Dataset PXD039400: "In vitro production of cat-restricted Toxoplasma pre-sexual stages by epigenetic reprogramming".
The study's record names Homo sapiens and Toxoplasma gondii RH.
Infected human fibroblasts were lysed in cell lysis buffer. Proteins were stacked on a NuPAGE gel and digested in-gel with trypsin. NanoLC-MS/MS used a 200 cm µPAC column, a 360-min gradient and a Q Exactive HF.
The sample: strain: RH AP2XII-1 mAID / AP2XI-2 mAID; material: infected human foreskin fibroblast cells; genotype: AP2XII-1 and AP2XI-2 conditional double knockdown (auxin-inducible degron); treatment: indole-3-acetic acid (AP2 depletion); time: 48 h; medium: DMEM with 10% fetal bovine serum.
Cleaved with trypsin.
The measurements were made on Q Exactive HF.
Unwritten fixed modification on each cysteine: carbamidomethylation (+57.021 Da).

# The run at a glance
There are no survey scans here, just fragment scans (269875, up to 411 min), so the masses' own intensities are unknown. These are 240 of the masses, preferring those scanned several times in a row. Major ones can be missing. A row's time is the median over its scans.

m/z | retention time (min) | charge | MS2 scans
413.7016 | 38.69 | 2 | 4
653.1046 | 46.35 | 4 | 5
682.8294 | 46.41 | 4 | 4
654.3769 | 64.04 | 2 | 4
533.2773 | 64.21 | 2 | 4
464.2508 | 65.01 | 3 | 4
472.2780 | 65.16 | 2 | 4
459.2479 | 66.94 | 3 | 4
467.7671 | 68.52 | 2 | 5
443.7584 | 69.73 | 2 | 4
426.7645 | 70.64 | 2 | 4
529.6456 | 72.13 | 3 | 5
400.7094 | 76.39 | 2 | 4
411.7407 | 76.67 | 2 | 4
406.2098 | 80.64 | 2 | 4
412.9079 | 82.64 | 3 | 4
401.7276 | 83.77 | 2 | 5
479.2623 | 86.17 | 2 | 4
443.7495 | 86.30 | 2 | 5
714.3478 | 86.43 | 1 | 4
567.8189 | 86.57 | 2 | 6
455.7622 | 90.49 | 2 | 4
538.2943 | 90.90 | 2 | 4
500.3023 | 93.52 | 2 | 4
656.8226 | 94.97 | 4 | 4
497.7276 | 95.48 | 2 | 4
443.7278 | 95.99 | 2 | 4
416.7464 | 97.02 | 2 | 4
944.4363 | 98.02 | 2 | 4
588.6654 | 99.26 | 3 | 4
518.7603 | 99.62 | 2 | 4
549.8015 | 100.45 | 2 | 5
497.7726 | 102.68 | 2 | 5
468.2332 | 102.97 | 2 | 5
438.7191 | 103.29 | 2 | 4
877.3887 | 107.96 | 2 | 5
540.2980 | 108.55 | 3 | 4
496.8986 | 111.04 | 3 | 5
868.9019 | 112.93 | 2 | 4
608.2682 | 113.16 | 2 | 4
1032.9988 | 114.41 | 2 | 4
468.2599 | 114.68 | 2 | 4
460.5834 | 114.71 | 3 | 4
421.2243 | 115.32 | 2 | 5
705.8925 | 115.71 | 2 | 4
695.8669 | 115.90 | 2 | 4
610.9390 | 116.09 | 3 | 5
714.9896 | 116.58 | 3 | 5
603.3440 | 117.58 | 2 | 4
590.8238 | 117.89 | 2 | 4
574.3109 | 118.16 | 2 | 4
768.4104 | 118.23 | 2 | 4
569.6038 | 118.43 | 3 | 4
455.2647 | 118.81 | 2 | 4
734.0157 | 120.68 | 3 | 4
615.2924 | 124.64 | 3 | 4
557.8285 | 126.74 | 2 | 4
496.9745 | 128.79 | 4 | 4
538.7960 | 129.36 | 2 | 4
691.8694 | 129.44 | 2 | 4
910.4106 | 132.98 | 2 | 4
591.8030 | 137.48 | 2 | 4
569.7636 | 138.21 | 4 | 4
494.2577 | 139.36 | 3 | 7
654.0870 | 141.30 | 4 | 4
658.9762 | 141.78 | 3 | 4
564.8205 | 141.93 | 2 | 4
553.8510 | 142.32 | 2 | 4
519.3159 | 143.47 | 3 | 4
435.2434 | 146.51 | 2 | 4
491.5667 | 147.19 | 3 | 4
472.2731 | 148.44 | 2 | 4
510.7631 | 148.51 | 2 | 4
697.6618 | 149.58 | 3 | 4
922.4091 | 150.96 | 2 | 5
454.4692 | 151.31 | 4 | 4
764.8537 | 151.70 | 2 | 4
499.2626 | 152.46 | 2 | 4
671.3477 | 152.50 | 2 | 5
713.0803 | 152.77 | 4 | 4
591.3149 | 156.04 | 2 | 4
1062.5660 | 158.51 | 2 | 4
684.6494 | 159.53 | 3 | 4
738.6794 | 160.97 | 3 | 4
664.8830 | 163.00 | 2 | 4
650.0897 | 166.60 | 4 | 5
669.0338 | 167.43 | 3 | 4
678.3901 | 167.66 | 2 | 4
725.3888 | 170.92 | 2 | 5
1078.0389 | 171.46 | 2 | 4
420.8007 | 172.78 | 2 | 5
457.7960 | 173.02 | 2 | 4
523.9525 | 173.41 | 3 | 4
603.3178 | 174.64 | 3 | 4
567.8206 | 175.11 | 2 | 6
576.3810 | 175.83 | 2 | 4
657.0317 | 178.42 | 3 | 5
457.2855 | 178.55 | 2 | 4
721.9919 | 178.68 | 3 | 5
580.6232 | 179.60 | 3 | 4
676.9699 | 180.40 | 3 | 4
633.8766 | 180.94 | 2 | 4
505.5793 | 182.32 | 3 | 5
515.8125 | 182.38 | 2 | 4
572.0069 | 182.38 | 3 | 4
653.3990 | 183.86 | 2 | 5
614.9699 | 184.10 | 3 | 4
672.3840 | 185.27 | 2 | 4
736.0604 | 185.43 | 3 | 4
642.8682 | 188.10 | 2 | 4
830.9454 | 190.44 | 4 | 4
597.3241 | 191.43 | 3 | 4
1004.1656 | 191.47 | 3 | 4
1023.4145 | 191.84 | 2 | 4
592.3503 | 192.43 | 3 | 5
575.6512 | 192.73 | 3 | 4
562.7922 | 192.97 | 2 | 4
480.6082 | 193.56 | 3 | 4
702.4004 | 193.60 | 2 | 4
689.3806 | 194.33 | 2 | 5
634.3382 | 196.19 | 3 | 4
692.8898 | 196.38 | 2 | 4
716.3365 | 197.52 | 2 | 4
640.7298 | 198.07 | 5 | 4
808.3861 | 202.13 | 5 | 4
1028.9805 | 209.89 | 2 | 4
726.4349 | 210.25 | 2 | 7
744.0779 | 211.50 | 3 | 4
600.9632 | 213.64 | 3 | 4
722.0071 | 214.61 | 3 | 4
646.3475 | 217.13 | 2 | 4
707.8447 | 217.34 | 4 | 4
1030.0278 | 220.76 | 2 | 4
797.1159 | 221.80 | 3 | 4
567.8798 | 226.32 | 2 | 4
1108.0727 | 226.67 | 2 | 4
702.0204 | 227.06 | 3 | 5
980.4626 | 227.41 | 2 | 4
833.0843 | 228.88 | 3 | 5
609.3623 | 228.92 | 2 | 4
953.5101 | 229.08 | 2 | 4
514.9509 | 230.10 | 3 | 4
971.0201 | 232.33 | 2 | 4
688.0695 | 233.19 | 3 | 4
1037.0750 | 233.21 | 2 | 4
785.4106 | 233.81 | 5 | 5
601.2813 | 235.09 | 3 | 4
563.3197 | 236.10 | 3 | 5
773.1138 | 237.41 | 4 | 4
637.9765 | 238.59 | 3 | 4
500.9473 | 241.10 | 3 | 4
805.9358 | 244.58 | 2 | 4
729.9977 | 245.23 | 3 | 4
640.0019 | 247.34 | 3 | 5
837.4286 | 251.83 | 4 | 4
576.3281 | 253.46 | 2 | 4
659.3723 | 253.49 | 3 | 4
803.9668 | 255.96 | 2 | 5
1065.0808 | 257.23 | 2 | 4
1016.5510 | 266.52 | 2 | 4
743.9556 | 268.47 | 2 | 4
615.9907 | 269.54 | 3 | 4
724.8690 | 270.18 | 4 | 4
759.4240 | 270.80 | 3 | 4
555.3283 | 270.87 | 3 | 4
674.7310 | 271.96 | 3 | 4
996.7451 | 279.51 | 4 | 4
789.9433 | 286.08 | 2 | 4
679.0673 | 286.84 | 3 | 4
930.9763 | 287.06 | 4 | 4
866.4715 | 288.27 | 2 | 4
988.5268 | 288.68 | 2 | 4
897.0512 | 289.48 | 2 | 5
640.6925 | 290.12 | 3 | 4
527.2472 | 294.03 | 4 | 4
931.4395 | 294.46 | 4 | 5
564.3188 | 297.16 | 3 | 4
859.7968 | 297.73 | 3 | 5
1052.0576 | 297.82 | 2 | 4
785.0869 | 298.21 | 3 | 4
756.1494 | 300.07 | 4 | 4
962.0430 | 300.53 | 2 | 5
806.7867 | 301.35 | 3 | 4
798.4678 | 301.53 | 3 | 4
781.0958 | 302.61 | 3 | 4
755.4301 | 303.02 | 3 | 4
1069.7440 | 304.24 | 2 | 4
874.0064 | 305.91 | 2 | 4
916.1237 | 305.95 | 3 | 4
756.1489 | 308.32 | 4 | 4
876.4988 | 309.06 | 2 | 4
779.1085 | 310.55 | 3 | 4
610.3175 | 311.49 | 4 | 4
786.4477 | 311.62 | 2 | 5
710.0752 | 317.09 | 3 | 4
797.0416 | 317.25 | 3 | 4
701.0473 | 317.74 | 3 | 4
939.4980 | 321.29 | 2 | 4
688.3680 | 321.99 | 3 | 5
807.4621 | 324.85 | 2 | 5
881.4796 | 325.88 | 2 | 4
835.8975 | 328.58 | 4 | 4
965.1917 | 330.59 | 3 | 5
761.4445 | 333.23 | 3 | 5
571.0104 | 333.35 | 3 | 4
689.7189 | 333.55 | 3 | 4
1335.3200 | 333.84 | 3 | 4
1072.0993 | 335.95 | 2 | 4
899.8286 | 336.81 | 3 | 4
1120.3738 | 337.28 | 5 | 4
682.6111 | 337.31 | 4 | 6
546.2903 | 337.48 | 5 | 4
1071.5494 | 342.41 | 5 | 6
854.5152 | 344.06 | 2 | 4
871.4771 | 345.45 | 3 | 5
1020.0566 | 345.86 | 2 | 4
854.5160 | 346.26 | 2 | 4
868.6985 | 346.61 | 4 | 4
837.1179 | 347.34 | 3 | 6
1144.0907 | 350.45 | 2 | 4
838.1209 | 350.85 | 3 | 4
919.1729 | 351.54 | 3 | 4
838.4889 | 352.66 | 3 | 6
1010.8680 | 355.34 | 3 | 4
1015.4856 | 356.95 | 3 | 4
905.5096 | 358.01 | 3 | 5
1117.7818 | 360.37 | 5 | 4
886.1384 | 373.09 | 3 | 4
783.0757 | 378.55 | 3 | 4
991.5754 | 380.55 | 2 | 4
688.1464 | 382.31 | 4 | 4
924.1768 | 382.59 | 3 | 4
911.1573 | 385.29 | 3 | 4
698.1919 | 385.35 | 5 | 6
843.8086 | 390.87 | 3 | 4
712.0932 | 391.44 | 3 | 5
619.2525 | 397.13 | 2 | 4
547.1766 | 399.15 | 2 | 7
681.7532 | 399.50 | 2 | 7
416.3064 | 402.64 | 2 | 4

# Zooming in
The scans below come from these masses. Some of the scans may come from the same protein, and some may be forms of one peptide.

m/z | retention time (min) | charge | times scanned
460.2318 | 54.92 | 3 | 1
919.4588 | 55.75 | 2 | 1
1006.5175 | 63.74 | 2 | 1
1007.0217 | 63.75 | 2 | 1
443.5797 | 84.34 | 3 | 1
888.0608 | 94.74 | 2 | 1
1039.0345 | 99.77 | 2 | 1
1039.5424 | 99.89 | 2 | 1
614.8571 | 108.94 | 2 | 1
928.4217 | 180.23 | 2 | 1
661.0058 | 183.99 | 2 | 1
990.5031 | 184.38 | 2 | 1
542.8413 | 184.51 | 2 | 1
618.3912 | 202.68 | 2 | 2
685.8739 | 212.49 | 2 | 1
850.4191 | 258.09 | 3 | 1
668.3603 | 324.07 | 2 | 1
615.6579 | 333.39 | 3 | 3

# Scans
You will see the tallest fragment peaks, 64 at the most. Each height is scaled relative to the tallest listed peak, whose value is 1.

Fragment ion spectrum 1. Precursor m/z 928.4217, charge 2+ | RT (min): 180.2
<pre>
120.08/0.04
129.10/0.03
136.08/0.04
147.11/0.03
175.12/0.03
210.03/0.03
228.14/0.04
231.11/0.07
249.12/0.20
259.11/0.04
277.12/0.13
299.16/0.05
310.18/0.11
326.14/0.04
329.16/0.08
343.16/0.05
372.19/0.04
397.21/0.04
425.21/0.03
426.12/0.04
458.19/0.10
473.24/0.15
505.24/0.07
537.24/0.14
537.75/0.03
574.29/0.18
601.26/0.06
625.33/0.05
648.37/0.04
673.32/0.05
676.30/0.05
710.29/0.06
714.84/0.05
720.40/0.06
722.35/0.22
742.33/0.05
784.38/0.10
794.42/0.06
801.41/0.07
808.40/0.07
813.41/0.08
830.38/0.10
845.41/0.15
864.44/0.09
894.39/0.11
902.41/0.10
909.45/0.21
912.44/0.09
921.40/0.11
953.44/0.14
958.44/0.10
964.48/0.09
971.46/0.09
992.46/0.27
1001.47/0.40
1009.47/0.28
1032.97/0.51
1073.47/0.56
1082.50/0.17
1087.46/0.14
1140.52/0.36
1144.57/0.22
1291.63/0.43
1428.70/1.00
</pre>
Peptide: unknown
Some peaks fit a peptide that may have been co-isolated: EFLNDVCTDM[Oxidation]IHFTNQNLTYYK [z=3] - 147.11 -> y1 | 277.12 -> b2 | 310.18 -> y2 | 473.24 -> y3 | 574.29 -> y4 | 801.41 -> y6 | 1144.57 -> y9 | 1291.63 -> y10 | 1428.70 -> y11

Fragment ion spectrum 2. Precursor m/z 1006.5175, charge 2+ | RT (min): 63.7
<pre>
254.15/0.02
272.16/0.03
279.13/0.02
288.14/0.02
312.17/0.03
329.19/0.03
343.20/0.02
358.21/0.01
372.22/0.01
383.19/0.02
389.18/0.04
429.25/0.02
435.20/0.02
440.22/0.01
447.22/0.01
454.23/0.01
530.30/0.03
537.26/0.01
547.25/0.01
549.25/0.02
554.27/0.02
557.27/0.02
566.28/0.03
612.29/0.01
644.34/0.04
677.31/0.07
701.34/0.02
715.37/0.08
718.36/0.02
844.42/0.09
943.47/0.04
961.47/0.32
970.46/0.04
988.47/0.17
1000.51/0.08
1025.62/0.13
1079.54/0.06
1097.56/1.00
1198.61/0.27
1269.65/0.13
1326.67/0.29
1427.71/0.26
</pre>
Peptide: LASLAETGATPGVEANTAGGPK (almost certain, 99%)
From: Exportin-1/Importin-beta-like domain-containing protein (TGRH88_036070, A0A7J6K6X8, Toxoplasma gondii)
Peak labels: 1097.56 -> y12 | 1326.67 -> y15 | 1198.61 -> y13 | 1427.71 -> y16 | 1269.65 -> y14 | 844.42 -> y9 | 1000.51 -> y11 | 715.37 -> y8 | 644.34 -> y7 | 530.30 -> y6 | 272.16 -> b3 | 254.15 -> b3-H2O | 383.19 -> int. PGVE | 343.20 -> int. ASLA | 429.25 -> y5 | 454.23 -> int. PGVEA | 358.21 -> y4

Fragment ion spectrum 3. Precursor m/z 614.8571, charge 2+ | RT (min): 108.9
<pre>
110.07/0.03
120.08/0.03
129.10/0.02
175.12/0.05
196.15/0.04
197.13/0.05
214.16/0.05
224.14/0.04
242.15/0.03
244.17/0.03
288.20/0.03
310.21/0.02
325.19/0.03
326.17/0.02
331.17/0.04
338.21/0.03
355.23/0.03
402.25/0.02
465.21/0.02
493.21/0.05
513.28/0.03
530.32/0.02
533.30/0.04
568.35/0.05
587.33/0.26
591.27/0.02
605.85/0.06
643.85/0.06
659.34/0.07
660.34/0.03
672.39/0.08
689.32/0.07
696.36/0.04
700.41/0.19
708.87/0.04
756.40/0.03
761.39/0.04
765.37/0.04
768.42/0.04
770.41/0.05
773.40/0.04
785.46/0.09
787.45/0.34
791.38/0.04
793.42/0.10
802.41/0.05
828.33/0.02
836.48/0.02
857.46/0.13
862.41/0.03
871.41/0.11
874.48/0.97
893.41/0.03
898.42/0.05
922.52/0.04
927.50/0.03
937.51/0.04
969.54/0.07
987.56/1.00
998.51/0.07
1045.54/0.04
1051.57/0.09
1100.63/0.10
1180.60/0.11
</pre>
Peptide: QLLSSLGQNLR (almost certain, 99%)
From: Exportin-1/Importin-beta-like domain-containing protein (TGRH88_036070, A0A7J6K6X8, Toxoplasma gondii)
Peak labels: 987.56 -> y9 | 874.48 -> y8 | 787.45 -> y7 | 587.33 -> y5 | 700.41 -> y6 | 969.54 -> y9-H2O | 605.85 -> p-H2O²⁺ | 214.16 -> a2 | 175.12 -> y1 | 224.14 -> b2-H2O | 338.21 -> b3-NH3 | 355.23 -> b3 | 513.28 -> y4-NH3 | 288.20 -> y2 | 242.15 -> b2 | 402.25 -> y3

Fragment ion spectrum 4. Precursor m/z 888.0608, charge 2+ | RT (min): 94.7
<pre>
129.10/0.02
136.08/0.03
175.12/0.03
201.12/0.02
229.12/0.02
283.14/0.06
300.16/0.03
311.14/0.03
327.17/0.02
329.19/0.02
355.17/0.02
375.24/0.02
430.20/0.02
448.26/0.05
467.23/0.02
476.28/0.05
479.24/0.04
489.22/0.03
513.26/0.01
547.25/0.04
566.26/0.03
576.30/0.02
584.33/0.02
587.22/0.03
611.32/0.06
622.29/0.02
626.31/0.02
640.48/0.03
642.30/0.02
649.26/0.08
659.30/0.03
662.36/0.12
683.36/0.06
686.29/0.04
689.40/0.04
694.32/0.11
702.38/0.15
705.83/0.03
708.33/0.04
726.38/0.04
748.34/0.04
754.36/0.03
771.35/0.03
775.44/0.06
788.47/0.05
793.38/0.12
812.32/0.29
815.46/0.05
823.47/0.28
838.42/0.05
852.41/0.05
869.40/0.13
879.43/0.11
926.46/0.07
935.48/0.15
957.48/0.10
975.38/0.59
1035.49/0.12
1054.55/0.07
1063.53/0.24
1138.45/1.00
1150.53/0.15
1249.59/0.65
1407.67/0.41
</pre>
Peptide: no reliable match

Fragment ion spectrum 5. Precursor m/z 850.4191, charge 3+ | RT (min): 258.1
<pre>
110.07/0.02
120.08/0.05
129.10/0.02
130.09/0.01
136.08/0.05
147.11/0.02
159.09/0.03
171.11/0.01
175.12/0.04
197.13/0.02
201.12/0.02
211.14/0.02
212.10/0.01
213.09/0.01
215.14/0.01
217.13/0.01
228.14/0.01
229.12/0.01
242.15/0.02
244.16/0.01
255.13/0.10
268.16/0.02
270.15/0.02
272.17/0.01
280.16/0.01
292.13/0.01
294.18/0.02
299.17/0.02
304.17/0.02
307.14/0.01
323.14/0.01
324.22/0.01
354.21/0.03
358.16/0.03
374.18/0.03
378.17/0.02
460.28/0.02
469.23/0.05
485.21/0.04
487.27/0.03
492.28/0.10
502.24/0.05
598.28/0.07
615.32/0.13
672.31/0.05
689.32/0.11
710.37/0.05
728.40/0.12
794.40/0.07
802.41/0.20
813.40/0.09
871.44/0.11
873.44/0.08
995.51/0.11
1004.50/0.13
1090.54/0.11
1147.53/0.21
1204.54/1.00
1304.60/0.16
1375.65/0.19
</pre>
Peptide: QIMEIIVQGYAVGCNALQQEER (highly likely, 90%)
From: Exportin-1/Importin-beta-like domain-containing protein (TGRH88_036070, A0A7J6K6X8, Toxoplasma gondii)
Peak labels: 1204.54 -> y10 | 1147.53 -> y9 | 802.41 -> y6 | 615.32 -> b5 | 728.40 -> b6 | 689.32 -> y5 | 873.44 -> y7 | 502.24 -> b4 | 136.08 -> imm(Y) | 175.12 -> y1 | 485.21 -> b4-NH3 | 242.15 -> b2 | 299.17 -> int. NAL | 304.17 -> y2 | 228.14 -> int. VQ | 171.11 -> int. AV | 292.13 -> int. GYA

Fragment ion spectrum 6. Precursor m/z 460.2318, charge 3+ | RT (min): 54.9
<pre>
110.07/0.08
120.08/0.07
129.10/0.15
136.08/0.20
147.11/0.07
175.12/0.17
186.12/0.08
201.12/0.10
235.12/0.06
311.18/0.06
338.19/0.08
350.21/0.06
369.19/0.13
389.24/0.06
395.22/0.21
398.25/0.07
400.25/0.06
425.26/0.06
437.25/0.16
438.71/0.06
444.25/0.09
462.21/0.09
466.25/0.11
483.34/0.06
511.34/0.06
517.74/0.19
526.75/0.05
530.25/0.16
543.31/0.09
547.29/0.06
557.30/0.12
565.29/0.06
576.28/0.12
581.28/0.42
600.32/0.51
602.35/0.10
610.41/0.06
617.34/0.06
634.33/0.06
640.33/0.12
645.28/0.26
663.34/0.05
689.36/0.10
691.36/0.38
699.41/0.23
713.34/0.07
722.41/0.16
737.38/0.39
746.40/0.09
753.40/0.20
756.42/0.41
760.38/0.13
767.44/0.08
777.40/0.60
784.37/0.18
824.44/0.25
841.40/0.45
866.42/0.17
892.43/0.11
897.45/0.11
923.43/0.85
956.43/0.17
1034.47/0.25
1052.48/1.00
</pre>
Peptide: INVEGEHYVYR (almost certain, 99%)
From: Exportin-1/Importin-beta-like domain-containing protein (TGRH88_036070, A0A7J6K6X8, Toxoplasma gondii)
Peak labels: 1052.48 -> y8 | 923.43 -> y7 | 600.32 -> y4 | 737.38 -> y5 | 1034.47 -> y8-H2O | 136.08 -> imm(Y) | 517.74 -> y8-H2O²⁺ | 175.12 -> y1 | 866.42 -> y6 | 437.25 -> y3 | 369.19 -> y5²⁺ | 576.28 -> y9²⁺ | 462.21 -> y7²⁺ | 338.19 -> y2 | 110.07 -> imm(H) | 526.75 -> y8²⁺
Probably co-isolated: RQLIVPPHLAHGESGAR [z=4] - 398.25 -> b3 | 511.34 -> b4 | 713.34 -> y7 | 784.37 -> y8

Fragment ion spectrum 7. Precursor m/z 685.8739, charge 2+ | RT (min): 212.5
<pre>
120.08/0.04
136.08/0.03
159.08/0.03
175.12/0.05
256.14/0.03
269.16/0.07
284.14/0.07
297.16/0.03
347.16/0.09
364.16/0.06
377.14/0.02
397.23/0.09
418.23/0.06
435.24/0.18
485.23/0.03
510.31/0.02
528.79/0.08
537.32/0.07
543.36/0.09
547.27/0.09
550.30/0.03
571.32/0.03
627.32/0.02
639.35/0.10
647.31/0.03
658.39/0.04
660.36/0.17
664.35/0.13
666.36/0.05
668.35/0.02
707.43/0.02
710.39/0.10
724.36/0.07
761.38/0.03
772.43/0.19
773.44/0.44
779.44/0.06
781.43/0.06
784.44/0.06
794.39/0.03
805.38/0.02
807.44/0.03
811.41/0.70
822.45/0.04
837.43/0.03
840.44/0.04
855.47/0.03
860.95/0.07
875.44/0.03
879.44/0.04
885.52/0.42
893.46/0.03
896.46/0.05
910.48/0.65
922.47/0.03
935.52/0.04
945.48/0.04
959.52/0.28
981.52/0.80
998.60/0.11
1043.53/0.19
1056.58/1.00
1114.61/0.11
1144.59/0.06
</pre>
Peptide: GGSIPWLLEAAEK (almost certain, 99%)
From: Exportin-1/Importin-beta-like domain-containing protein (TGRH88_036070, A0A7J6K6X8, Toxoplasma gondii)
Peak labels: 1056.58 -> y9 | 773.44 -> y7 | 959.52 -> y8 | 660.36 -> y6 | 710.39 -> int. PWLLEA | 639.35 -> int. PWLLE | 397.23 -> int. IPW | 547.27 -> y5 | 528.79 -> y9²⁺ | 418.23 -> y4 | 297.16 -> b4-H2O | 510.31 -> int. IPWL
Probably co-isolated: DAANLLNDALAIR [z=2] - 175.12 -> y1 | 485.23 -> b5 | 543.36 -> y5 | 658.39 -> y6 | 772.43 -> y7 | 885.52 -> y8 | 998.60 -> y9

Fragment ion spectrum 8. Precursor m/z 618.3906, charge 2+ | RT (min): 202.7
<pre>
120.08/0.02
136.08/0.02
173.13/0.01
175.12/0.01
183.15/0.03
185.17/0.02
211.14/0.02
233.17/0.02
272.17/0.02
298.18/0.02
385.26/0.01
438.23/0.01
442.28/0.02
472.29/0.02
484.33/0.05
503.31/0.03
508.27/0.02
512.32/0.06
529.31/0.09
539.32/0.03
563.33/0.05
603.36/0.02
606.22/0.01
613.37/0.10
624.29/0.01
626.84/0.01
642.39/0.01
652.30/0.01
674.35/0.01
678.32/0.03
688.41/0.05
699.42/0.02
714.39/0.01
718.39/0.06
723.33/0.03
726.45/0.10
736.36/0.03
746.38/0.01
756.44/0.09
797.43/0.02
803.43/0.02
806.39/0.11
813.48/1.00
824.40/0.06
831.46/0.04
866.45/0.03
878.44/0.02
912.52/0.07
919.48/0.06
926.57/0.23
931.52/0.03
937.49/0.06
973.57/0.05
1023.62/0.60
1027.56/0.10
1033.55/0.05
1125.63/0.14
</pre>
Peptide: VIPLSLEVLPR (almost certain, 99%)
From: Exportin-1/Importin-beta-like domain-containing protein (TGRH88_036070, A0A7J6K6X8, Toxoplasma gondii)
Peak labels: 1023.62 -> y9 | 926.57 -> y8 | 613.37 -> y5 | 726.45 -> y6 | 512.32 -> y9²⁺ | 484.33 -> y4 | 183.15 -> int. IP-CO | 503.31 -> y9-H2O²⁺ | 185.17 -> a2 | 211.14 -> int. IP | 272.17 -> y2 | 298.18 -> int. PLS | 175.12 -> y1 | 385.26 -> y3

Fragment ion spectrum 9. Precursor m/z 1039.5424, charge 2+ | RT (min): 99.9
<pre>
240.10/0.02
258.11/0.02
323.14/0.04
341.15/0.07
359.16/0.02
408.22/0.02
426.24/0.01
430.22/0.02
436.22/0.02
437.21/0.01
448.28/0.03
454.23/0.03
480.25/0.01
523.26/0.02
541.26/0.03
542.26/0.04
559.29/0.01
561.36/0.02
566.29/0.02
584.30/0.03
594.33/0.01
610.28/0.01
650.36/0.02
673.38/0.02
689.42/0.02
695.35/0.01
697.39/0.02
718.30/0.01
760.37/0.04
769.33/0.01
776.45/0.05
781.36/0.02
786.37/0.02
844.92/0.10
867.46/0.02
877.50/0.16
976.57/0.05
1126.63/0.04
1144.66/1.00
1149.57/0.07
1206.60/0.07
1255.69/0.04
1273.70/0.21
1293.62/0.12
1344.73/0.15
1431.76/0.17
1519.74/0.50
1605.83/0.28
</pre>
Peptide: EQTLSSSAEPAVTSQISTLK as its M+1 isotope (almost certain, 99%)
From: Exportin-1/Importin-beta-like domain-containing protein (TGRH88_036070, A0A7J6K6X8, Toxoplasma gondii)
Peak labels: 1144.66 -> y11 | 1605.83 -> y16 | 1273.70 -> y12 | 1431.76 -> y14 | 877.50 -> y8 | 1344.73 -> y13 | 341.15 -> b3-H2O | 976.57 -> y9 | 776.45 -> y7 | 1255.69 -> y12-H2O | 542.26 -> b5-NH3 | 1126.63 -> y11-H2O | 454.23 -> b4-H2O | 541.26 -> b5-H2O | 584.30 -> int. PAVTSQ | 448.28 -> y4 | 240.10 -> b2-H2O | 561.36 -> y5 | 359.16 -> b3 | 258.11 -> b2 | 689.42 -> y6 | 786.37 -> b8-H2O

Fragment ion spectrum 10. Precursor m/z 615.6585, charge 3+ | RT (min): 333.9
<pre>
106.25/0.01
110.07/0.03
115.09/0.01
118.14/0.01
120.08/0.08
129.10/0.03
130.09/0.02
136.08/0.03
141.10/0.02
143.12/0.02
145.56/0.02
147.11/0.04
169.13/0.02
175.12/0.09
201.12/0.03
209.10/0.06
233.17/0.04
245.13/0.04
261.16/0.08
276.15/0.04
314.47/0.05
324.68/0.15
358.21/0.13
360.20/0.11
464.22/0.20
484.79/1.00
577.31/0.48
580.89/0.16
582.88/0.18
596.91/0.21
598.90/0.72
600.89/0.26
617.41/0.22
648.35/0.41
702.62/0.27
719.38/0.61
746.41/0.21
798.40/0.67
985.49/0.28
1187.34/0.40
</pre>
Peptide: HAPSALAAAASVFDFLEK (highly likely, 90%)
From: Exportin-1/Importin-beta-like domain-containing protein (TGRH88_036070, A0A7J6K6X8, Toxoplasma gondii)
Peak labels: 798.40 -> y6 | 719.38 -> b8 | 577.31 -> b6 | 648.35 -> b7 | 464.22 -> b5 | 324.68 -> b7²⁺ | 360.20 -> b8²⁺ | 120.08 -> imm(F) | 209.10 -> b2 | 276.15 -> y2 | 147.11 -> y1 | 110.07 -> imm(H) | 129.10 -> y1-H2O | 130.09 -> y1-NH3

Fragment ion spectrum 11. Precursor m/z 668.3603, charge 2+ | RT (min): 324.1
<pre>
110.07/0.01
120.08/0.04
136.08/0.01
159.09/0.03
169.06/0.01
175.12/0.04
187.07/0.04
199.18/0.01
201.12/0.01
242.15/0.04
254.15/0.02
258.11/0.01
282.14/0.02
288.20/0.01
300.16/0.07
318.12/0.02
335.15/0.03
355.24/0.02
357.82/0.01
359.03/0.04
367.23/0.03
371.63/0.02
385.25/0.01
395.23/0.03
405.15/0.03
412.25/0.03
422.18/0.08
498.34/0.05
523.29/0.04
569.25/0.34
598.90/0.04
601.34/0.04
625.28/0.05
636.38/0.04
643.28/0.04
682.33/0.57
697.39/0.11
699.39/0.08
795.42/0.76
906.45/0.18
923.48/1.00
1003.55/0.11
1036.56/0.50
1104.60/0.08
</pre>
Peptide: EGLLQLLFSCR (almost certain, 99%)
From: Exportin-1/Importin-beta-like domain-containing protein (TGRH88_036070, A0A7J6K6X8, Toxoplasma gondii)
Peak labels: 923.48 -> y7 | 795.42 -> y6 | 682.33 -> y5 | 1036.56 -> y8 | 569.25 -> y4 | 906.45 -> y7-NH3 | 422.18 -> y3 | 300.16 -> b3 | 187.07 -> b2 | 120.08 -> imm(F) | 523.29 -> b5-H2O | 175.12 -> y1 | 242.15 -> int. LQ | 636.38 -> b6-H2O | 395.23 -> b4-H2O | 405.15 -> y3-NH3 | 335.15 -> y2 | 355.24 -> int. LLQ | 282.14 -> b3-H2O | 318.12 -> y2-NH3 | 169.06 -> b2-H2O

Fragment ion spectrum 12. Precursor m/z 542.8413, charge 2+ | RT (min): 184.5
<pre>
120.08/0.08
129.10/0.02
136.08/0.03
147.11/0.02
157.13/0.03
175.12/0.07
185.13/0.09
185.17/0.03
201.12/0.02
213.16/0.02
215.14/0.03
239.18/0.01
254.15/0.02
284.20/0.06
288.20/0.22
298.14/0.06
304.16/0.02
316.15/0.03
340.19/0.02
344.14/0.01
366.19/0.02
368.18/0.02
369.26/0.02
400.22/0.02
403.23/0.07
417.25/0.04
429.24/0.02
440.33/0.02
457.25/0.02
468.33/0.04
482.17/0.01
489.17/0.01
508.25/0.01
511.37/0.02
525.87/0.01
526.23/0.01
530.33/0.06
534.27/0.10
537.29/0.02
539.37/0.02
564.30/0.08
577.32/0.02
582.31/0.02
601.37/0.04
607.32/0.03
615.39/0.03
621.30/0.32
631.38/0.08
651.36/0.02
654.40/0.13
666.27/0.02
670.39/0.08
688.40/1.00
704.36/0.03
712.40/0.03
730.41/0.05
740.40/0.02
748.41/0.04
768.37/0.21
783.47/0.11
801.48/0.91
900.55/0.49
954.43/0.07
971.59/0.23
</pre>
Peptide: LAVLGTLLER (almost certain, 99%)
From: Exportin-1/Importin-beta-like domain-containing protein (TGRH88_036070, A0A7J6K6X8, Toxoplasma gondii)
Peak labels: 688.40 -> y6 | 801.48 -> y7 | 900.55 -> y8 | 971.59 -> y9 | 185.13 -> b2 | 670.39 -> y6-H2O | 631.38 -> y5 | 175.12 -> y1 | 530.33 -> y4 | 284.20 -> b3 | 417.25 -> y3 | 157.13 -> a2 | 215.14 -> int. TL | 185.17 -> int. VL-CO | 213.16 -> int. VL | 400.22 -> y3-NH3 | 304.16 -> y2
Probably co-isolated: DSLLQDGEFSMDLR [z=3] - 288.20 -> y2 | 316.15 -> b3 | 403.23 -> y3 | 429.24 -> b4 | 534.27 -> y4 | 621.30 -> y5 | 768.37 -> y6 | 954.43 -> y8

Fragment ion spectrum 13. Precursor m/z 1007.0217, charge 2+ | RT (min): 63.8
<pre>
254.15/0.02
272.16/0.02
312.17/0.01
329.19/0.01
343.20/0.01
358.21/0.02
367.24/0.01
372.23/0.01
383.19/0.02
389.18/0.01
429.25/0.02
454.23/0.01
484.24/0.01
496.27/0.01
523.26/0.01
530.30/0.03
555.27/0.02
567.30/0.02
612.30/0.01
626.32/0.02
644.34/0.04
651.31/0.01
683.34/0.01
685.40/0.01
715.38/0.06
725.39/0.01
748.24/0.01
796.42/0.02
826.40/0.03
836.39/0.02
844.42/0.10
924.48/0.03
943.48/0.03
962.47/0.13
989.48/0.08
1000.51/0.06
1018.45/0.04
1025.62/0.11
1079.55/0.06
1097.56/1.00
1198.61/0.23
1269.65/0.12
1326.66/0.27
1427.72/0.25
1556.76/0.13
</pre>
Peptide: LASLAETGATPGVEANTAGGPK as its M+1 isotope (almost certain, 99%)
From: Exportin-1/Importin-beta-like domain-containing protein (TGRH88_036070, A0A7J6K6X8, Toxoplasma gondii)
Peak labels: 1097.56 -> y12 | 1326.66 -> y15 | 1427.72 -> y16 | 1198.61 -> y13 | 1556.76 -> y17 | 1269.65 -> y14 | 844.42 -> y9 | 1079.55 -> y12-H2O | 715.38 -> y8 | 1000.51 -> y11 | 644.34 -> y7 | 530.30 -> y6 | 943.48 -> y10 | 826.40 -> y9-H2O | 272.16 -> b3 | 254.15 -> b3-H2O | 383.19 -> int. PGVE | 796.42 -> b9-H2O | 429.25 -> y5 | 358.21 -> y4 | 725.39 -> b8-H2O | 343.20 -> int. ASLA | 454.23 -> int. PGVEA | 367.24 -> b4-H2O

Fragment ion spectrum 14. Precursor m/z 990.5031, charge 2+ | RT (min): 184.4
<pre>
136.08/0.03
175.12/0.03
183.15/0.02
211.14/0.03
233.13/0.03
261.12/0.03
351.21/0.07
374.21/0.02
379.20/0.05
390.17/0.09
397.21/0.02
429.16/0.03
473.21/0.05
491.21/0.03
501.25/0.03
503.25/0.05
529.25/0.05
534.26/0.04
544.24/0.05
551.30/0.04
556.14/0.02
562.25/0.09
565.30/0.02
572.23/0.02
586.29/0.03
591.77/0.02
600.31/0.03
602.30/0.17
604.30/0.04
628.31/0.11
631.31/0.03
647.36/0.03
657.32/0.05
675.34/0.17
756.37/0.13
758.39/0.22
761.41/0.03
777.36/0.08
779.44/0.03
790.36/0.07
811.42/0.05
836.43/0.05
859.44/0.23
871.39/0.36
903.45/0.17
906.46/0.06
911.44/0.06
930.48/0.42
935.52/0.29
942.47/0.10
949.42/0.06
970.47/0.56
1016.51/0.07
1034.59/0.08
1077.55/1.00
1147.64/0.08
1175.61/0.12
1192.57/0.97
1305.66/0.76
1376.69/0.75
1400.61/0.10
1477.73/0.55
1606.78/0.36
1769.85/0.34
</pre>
Peptide: LPYETALDFATGVGGNAQR (highly likely, 90%)
From: Exportin-1/Importin-beta-like domain-containing protein (TGRH88_036070, A0A7J6K6X8, Toxoplasma gondii)
Peak labels: 1077.55 -> y11 | 1192.57 -> y12 | 1305.66 -> y13 | 1376.69 -> y14 | 1477.73 -> y15 | 930.48 -> y10 | 1606.78 -> b16 | 1769.85 -> y17 | 859.44 -> y9 | 758.39 -> y8 | 903.45 -> b8 | 602.30 -> y6 | 675.34 -> b6 | 562.25 -> int. PYETA | 390.17 -> int. PYE | 657.32 -> b6-H2O | 503.25 -> b4 | 604.30 -> b5 | 261.12 -> int. PY | 491.21 -> int. PYET | 211.14 -> b2 | 586.29 -> b5-H2O | 175.12 -> y1 | 136.08 -> imm(Y) | 233.13 -> int. PY-CO | 374.21 -> b3 | 183.15 -> a2
Probably co-isolated: YVEHVQDVPCGNTCCLVGVDQYLLK [z=3] - 529.25 -> b4 | 628.31 -> b5 | 756.37 -> b6 | 871.39 -> b7 | 935.52 -> y8 | 970.47 -> b8 | 1034.59 -> y9

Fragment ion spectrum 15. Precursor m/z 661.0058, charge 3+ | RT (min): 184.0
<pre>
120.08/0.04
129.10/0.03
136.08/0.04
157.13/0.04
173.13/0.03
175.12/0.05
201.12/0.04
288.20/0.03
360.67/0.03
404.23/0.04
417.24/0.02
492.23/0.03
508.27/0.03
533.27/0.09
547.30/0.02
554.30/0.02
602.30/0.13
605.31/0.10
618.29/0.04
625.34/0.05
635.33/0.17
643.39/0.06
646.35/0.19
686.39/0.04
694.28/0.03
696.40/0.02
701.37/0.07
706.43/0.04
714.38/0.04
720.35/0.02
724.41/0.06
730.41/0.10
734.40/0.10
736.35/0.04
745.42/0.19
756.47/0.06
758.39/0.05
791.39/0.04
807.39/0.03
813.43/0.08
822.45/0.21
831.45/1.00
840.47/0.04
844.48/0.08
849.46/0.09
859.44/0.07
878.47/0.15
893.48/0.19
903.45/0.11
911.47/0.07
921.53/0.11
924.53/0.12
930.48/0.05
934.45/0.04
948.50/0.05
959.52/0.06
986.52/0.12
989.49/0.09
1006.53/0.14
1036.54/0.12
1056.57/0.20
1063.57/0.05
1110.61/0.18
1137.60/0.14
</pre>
Peptide: LPYETALDFATGVGGNAQR as its M+1 isotope (highly likely, 90%)
From: Exportin-1/Importin-beta-like domain-containing protein (TGRH88_036070, A0A7J6K6X8, Toxoplasma gondii)
Peak labels: 602.30 -> y6 | 903.45 -> b8 | 859.44 -> y9 | 701.37 -> y7 | 930.48 -> y10 | 175.12 -> y1 | 758.39 -> y8 | 120.08 -> imm(F) | 136.08 -> imm(Y)

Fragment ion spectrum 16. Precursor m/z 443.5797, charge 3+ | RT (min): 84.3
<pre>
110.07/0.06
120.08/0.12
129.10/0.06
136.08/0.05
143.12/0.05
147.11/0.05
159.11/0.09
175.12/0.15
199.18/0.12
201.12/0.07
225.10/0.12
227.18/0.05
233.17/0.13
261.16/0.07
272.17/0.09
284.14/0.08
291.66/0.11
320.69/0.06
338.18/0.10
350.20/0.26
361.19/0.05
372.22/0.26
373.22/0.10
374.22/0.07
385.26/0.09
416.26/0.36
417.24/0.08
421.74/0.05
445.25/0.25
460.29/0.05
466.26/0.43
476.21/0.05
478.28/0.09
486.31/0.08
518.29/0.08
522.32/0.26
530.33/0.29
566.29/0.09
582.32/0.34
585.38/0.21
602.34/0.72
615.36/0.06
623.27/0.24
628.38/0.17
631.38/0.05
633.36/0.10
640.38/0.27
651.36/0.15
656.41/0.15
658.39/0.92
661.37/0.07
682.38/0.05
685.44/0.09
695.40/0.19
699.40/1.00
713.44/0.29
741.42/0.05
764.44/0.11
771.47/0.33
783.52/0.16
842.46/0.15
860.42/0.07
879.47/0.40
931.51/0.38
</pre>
Peptide: EATALFLHAAAGR as its M+1 isotope (highly likely, 90%)
From: Exportin-1/Importin-beta-like domain-containing protein (TGRH88_036070, A0A7J6K6X8, Toxoplasma gondii)
Peak labels: 582.32 -> y6 | 445.25 -> y5 | 695.40 -> y7 | 175.12 -> y1 | 842.46 -> y8 | 120.08 -> imm(F) | 291.66 -> y6²⁺ | 478.28 -> y9²⁺ | 374.22 -> y4 | 110.07 -> imm(H) | 421.74 -> y8²⁺

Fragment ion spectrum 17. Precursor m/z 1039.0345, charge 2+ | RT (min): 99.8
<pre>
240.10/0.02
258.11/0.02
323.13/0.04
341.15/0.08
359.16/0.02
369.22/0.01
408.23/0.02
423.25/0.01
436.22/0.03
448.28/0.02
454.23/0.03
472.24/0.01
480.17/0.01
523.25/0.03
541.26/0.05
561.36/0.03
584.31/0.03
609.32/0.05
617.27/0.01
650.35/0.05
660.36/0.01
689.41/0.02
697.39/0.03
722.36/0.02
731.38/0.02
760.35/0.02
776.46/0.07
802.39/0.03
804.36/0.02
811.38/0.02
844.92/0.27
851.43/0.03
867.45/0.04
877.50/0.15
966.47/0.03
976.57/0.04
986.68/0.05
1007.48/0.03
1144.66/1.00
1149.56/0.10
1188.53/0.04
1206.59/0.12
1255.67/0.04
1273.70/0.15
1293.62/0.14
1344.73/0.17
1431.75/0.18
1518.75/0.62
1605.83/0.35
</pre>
Peptide: EQTLSSSAEPAVTSQISTLK (highly likely, 90%)
From: Exportin-1/Importin-beta-like domain-containing protein (TGRH88_036070, A0A7J6K6X8, Toxoplasma gondii)
Peak labels: 1144.66 -> y11 | 1605.83 -> y16 | 1431.75 -> y14 | 1344.73 -> y13 | 1273.70 -> y12 | 877.50 -> y8 | 341.15 -> b3-H2O | 776.46 -> y7 | 541.26 -> b5-H2O | 1255.67 -> y12-H2O | 976.57 -> y9 | 454.23 -> b4-H2O | 584.31 -> int. PAVTSQ | 561.36 -> y5 | 804.36 -> b8 | 448.28 -> y4 | 359.16 -> b3 | 240.10 -> b2-H2O | 258.11 -> b2 | 689.41 -> y6 | 472.24 -> b4

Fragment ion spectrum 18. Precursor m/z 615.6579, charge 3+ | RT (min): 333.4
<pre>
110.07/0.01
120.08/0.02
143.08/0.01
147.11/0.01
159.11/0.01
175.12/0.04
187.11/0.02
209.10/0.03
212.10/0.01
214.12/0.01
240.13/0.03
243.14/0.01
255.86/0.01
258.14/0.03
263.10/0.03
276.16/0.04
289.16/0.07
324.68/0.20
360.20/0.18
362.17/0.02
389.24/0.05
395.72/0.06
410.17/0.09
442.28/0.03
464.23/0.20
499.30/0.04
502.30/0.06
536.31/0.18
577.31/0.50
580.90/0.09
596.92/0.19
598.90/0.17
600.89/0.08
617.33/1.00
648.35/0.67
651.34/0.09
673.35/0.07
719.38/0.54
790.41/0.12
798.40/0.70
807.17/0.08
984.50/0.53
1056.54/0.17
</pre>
Same precursor as scan 10. The peaks in common include that scan's b6, b7, b7²⁺, b8, b8²⁺, y1, y2 and y6.
Peptide: HAPSALAAAASVFDFLEK (almost certain, 99%)
From: Exportin-1/Importin-beta-like domain-containing protein (TGRH88_036070, A0A7J6K6X8, Toxoplasma gondii)
Peak labels: 798.40 -> y6 | 648.35 -> b7 | 719.38 -> b8 | 984.50 -> y8 | 577.31 -> b6 | 324.68 -> b7²⁺ | 464.23 -> b5 | 360.20 -> b8²⁺ | 536.31 -> y4 | 790.41 -> b9 | 651.34 -> y5 | 410.17 -> int. FDF | 289.16 -> b6²⁺ | 395.72 -> b9²⁺ | 389.24 -> y3 | 276.16 -> y2 | 258.14 -> y2-H2O | 209.10 -> b2 | 263.10 -> int. FD | 362.17 -> int. VFD | 120.08 -> imm(F) | 187.11 -> int. SV | 110.07 -> imm(H) | 143.08 -> int. AA | 243.14 -> int. LE | 214.12 -> int. AAA | 147.11 -> y1 | 159.11 -> int. SV-CO

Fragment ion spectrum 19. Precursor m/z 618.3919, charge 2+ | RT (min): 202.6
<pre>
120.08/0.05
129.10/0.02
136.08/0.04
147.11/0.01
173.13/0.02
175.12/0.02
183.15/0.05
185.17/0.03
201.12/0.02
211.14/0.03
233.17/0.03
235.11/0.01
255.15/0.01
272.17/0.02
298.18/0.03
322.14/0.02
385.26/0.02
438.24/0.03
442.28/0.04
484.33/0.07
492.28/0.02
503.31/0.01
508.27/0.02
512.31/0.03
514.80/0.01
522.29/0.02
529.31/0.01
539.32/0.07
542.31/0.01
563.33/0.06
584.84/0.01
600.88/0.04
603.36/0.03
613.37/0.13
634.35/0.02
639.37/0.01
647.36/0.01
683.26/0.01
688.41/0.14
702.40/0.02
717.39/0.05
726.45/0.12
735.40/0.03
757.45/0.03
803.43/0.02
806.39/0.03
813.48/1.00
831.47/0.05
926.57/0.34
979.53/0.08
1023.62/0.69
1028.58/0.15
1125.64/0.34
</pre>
Same precursor as scan 8 and at about the same time. Recurring here: scan 8's y2, y3, y4, y5, y6, y8, y9 and y9²⁺.
Peptide: VIPLSLEVLPR (almost certain, 99%)
From: Exportin-1/Importin-beta-like domain-containing protein (TGRH88_036070, A0A7J6K6X8, Toxoplasma gondii)
Peak labels: 813.48 -> y7 | 1023.62 -> y9 | 926.57 -> y8 | 613.37 -> y5 | 726.45 -> y6 | 484.33 -> y4 | 183.15 -> int. IP-CO | 185.17 -> a2 | 512.31 -> y9²⁺ | 211.14 -> int. IP | 298.18 -> int. PLS | 272.17 -> y2 | 173.13 -> int. LS-CO | 385.26 -> y3 | 175.12 -> y1 | 201.12 -> int. LS | 503.31 -> y9-H2O²⁺ | 639.37 -> int. PLSLEV | 255.15 -> y2-NH3
Probably co-isolated: IFSAYFPPKDPVTMLK [z=3] - 147.11 -> y1 | 492.28 -> y4 | 688.41 -> y6 | 803.43 -> y7 | 1028.58 -> y9 | 1125.64 -> y10

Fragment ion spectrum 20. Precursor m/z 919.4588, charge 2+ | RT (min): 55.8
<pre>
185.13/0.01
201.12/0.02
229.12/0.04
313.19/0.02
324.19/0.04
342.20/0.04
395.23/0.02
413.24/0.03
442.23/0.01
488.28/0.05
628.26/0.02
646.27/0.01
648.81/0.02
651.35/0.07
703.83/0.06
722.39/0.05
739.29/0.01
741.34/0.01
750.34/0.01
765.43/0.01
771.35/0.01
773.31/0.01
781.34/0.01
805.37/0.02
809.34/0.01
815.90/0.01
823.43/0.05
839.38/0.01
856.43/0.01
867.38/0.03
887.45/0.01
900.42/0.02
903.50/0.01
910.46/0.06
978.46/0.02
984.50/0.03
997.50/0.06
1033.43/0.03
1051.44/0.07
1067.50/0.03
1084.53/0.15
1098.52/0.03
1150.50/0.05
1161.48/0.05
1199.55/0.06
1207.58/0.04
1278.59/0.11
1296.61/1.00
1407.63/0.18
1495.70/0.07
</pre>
Peptide: EVLAQPDSSSTAYGNAVK as its M+1 isotope (almost certain, 99%)
From: Exportin-1/Importin-beta-like domain-containing protein (TGRH88_036070, A0A7J6K6X8, Toxoplasma gondii)
Peak labels: 1296.61 -> y13 | 1407.63 -> y14-NH3 | 1084.53 -> y11 | 1278.59 -> y13-H2O | 1495.70 -> y15 | 651.35 -> y6 | 703.83 -> y14-H2O²⁺ | 1199.55 -> y12 | 910.46 -> y9 | 997.50 -> y10 | 823.43 -> y8 | 722.39 -> y7 | 488.28 -> y5 | 324.19 -> b3-H2O | 342.20 -> b3 | 229.12 -> b2 | 1067.50 -> y11-NH3 | 413.24 -> b4 | 201.12 -> a2 | 648.81 -> y13²⁺ | 313.19 -> int. LAQ | 395.23 -> b4-H2O | 185.13 -> int. LA

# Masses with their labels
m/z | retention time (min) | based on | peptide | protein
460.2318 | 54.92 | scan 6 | INVEGEHYVYR | Exportin-1/Importin-beta-like domain-containing protein (A0A7J6K6X8)
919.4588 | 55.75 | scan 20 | EVLAQPDSSSTAYGNAVK as its M+1 isotope | Exportin-1/Importin-beta-like domain-containing protein (A0A7J6K6X8)
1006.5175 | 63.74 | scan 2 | LASLAETGATPGVEANTAGGPK | Exportin-1/Importin-beta-like domain-containing protein (A0A7J6K6X8)
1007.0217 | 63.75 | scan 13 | LASLAETGATPGVEANTAGGPK as its M+1 isotope | Exportin-1/Importin-beta-like domain-containing protein (A0A7J6K6X8)
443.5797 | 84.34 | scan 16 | EATALFLHAAAGR as its M+1 isotope | Exportin-1/Importin-beta-like domain-containing protein (A0A7J6K6X8)
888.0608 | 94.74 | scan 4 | no label | -
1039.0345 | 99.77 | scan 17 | EQTLSSSAEPAVTSQISTLK | Exportin-1/Importin-beta-like domain-containing protein (A0A7J6K6X8)
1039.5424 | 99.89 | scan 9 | EQTLSSSAEPAVTSQISTLK as its M+1 isotope | Exportin-1/Importin-beta-like domain-containing protein (A0A7J6K6X8)
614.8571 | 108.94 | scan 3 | QLLSSLGQNLR | Exportin-1/Importin-beta-like domain-containing protein (A0A7J6K6X8)
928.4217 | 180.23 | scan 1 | no label | -
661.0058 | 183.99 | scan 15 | LPYETALDFATGVGGNAQR as its M+1 isotope | Exportin-1/Importin-beta-like domain-containing protein (A0A7J6K6X8)
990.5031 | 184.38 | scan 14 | LPYETALDFATGVGGNAQR | Exportin-1/Importin-beta-like domain-containing protein (A0A7J6K6X8)
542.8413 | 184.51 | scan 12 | LAVLGTLLER | Exportin-1/Importin-beta-like domain-containing protein (A0A7J6K6X8)
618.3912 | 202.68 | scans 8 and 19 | VIPLSLEVLPR | Exportin-1/Importin-beta-like domain-containing protein (A0A7J6K6X8)
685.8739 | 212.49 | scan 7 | GGSIPWLLEAAEK | Exportin-1/Importin-beta-like domain-containing protein (A0A7J6K6X8)
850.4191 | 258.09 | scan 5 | QIMEIIVQGYAVGCNALQQEER | Exportin-1/Importin-beta-like domain-containing protein (A0A7J6K6X8)
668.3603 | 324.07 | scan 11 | EGLLQLLFSCR | Exportin-1/Importin-beta-like domain-containing protein (A0A7J6K6X8)
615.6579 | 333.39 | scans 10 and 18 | HAPSALAAAASVFDFLEK | Exportin-1/Importin-beta-like domain-containing protein (A0A7J6K6X8)

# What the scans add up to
- Scans 2, 3, 5, 6, 7, 8, 9, 10, 11, 12, 13, 14, 15, 16, 17, 18, 19 and 20: 13 peptides of Exportin-1/Importin-beta-like domain-containing protein (TGRH88_036070, A0A7J6K6X8, Toxoplasma gondii). These scans cover residues 144-154, 248-275, 277-296, 451-472, 718-739, 774-803, 811-823, 952-980, 1125-1135 and 1234-1246 of its 1414 residues.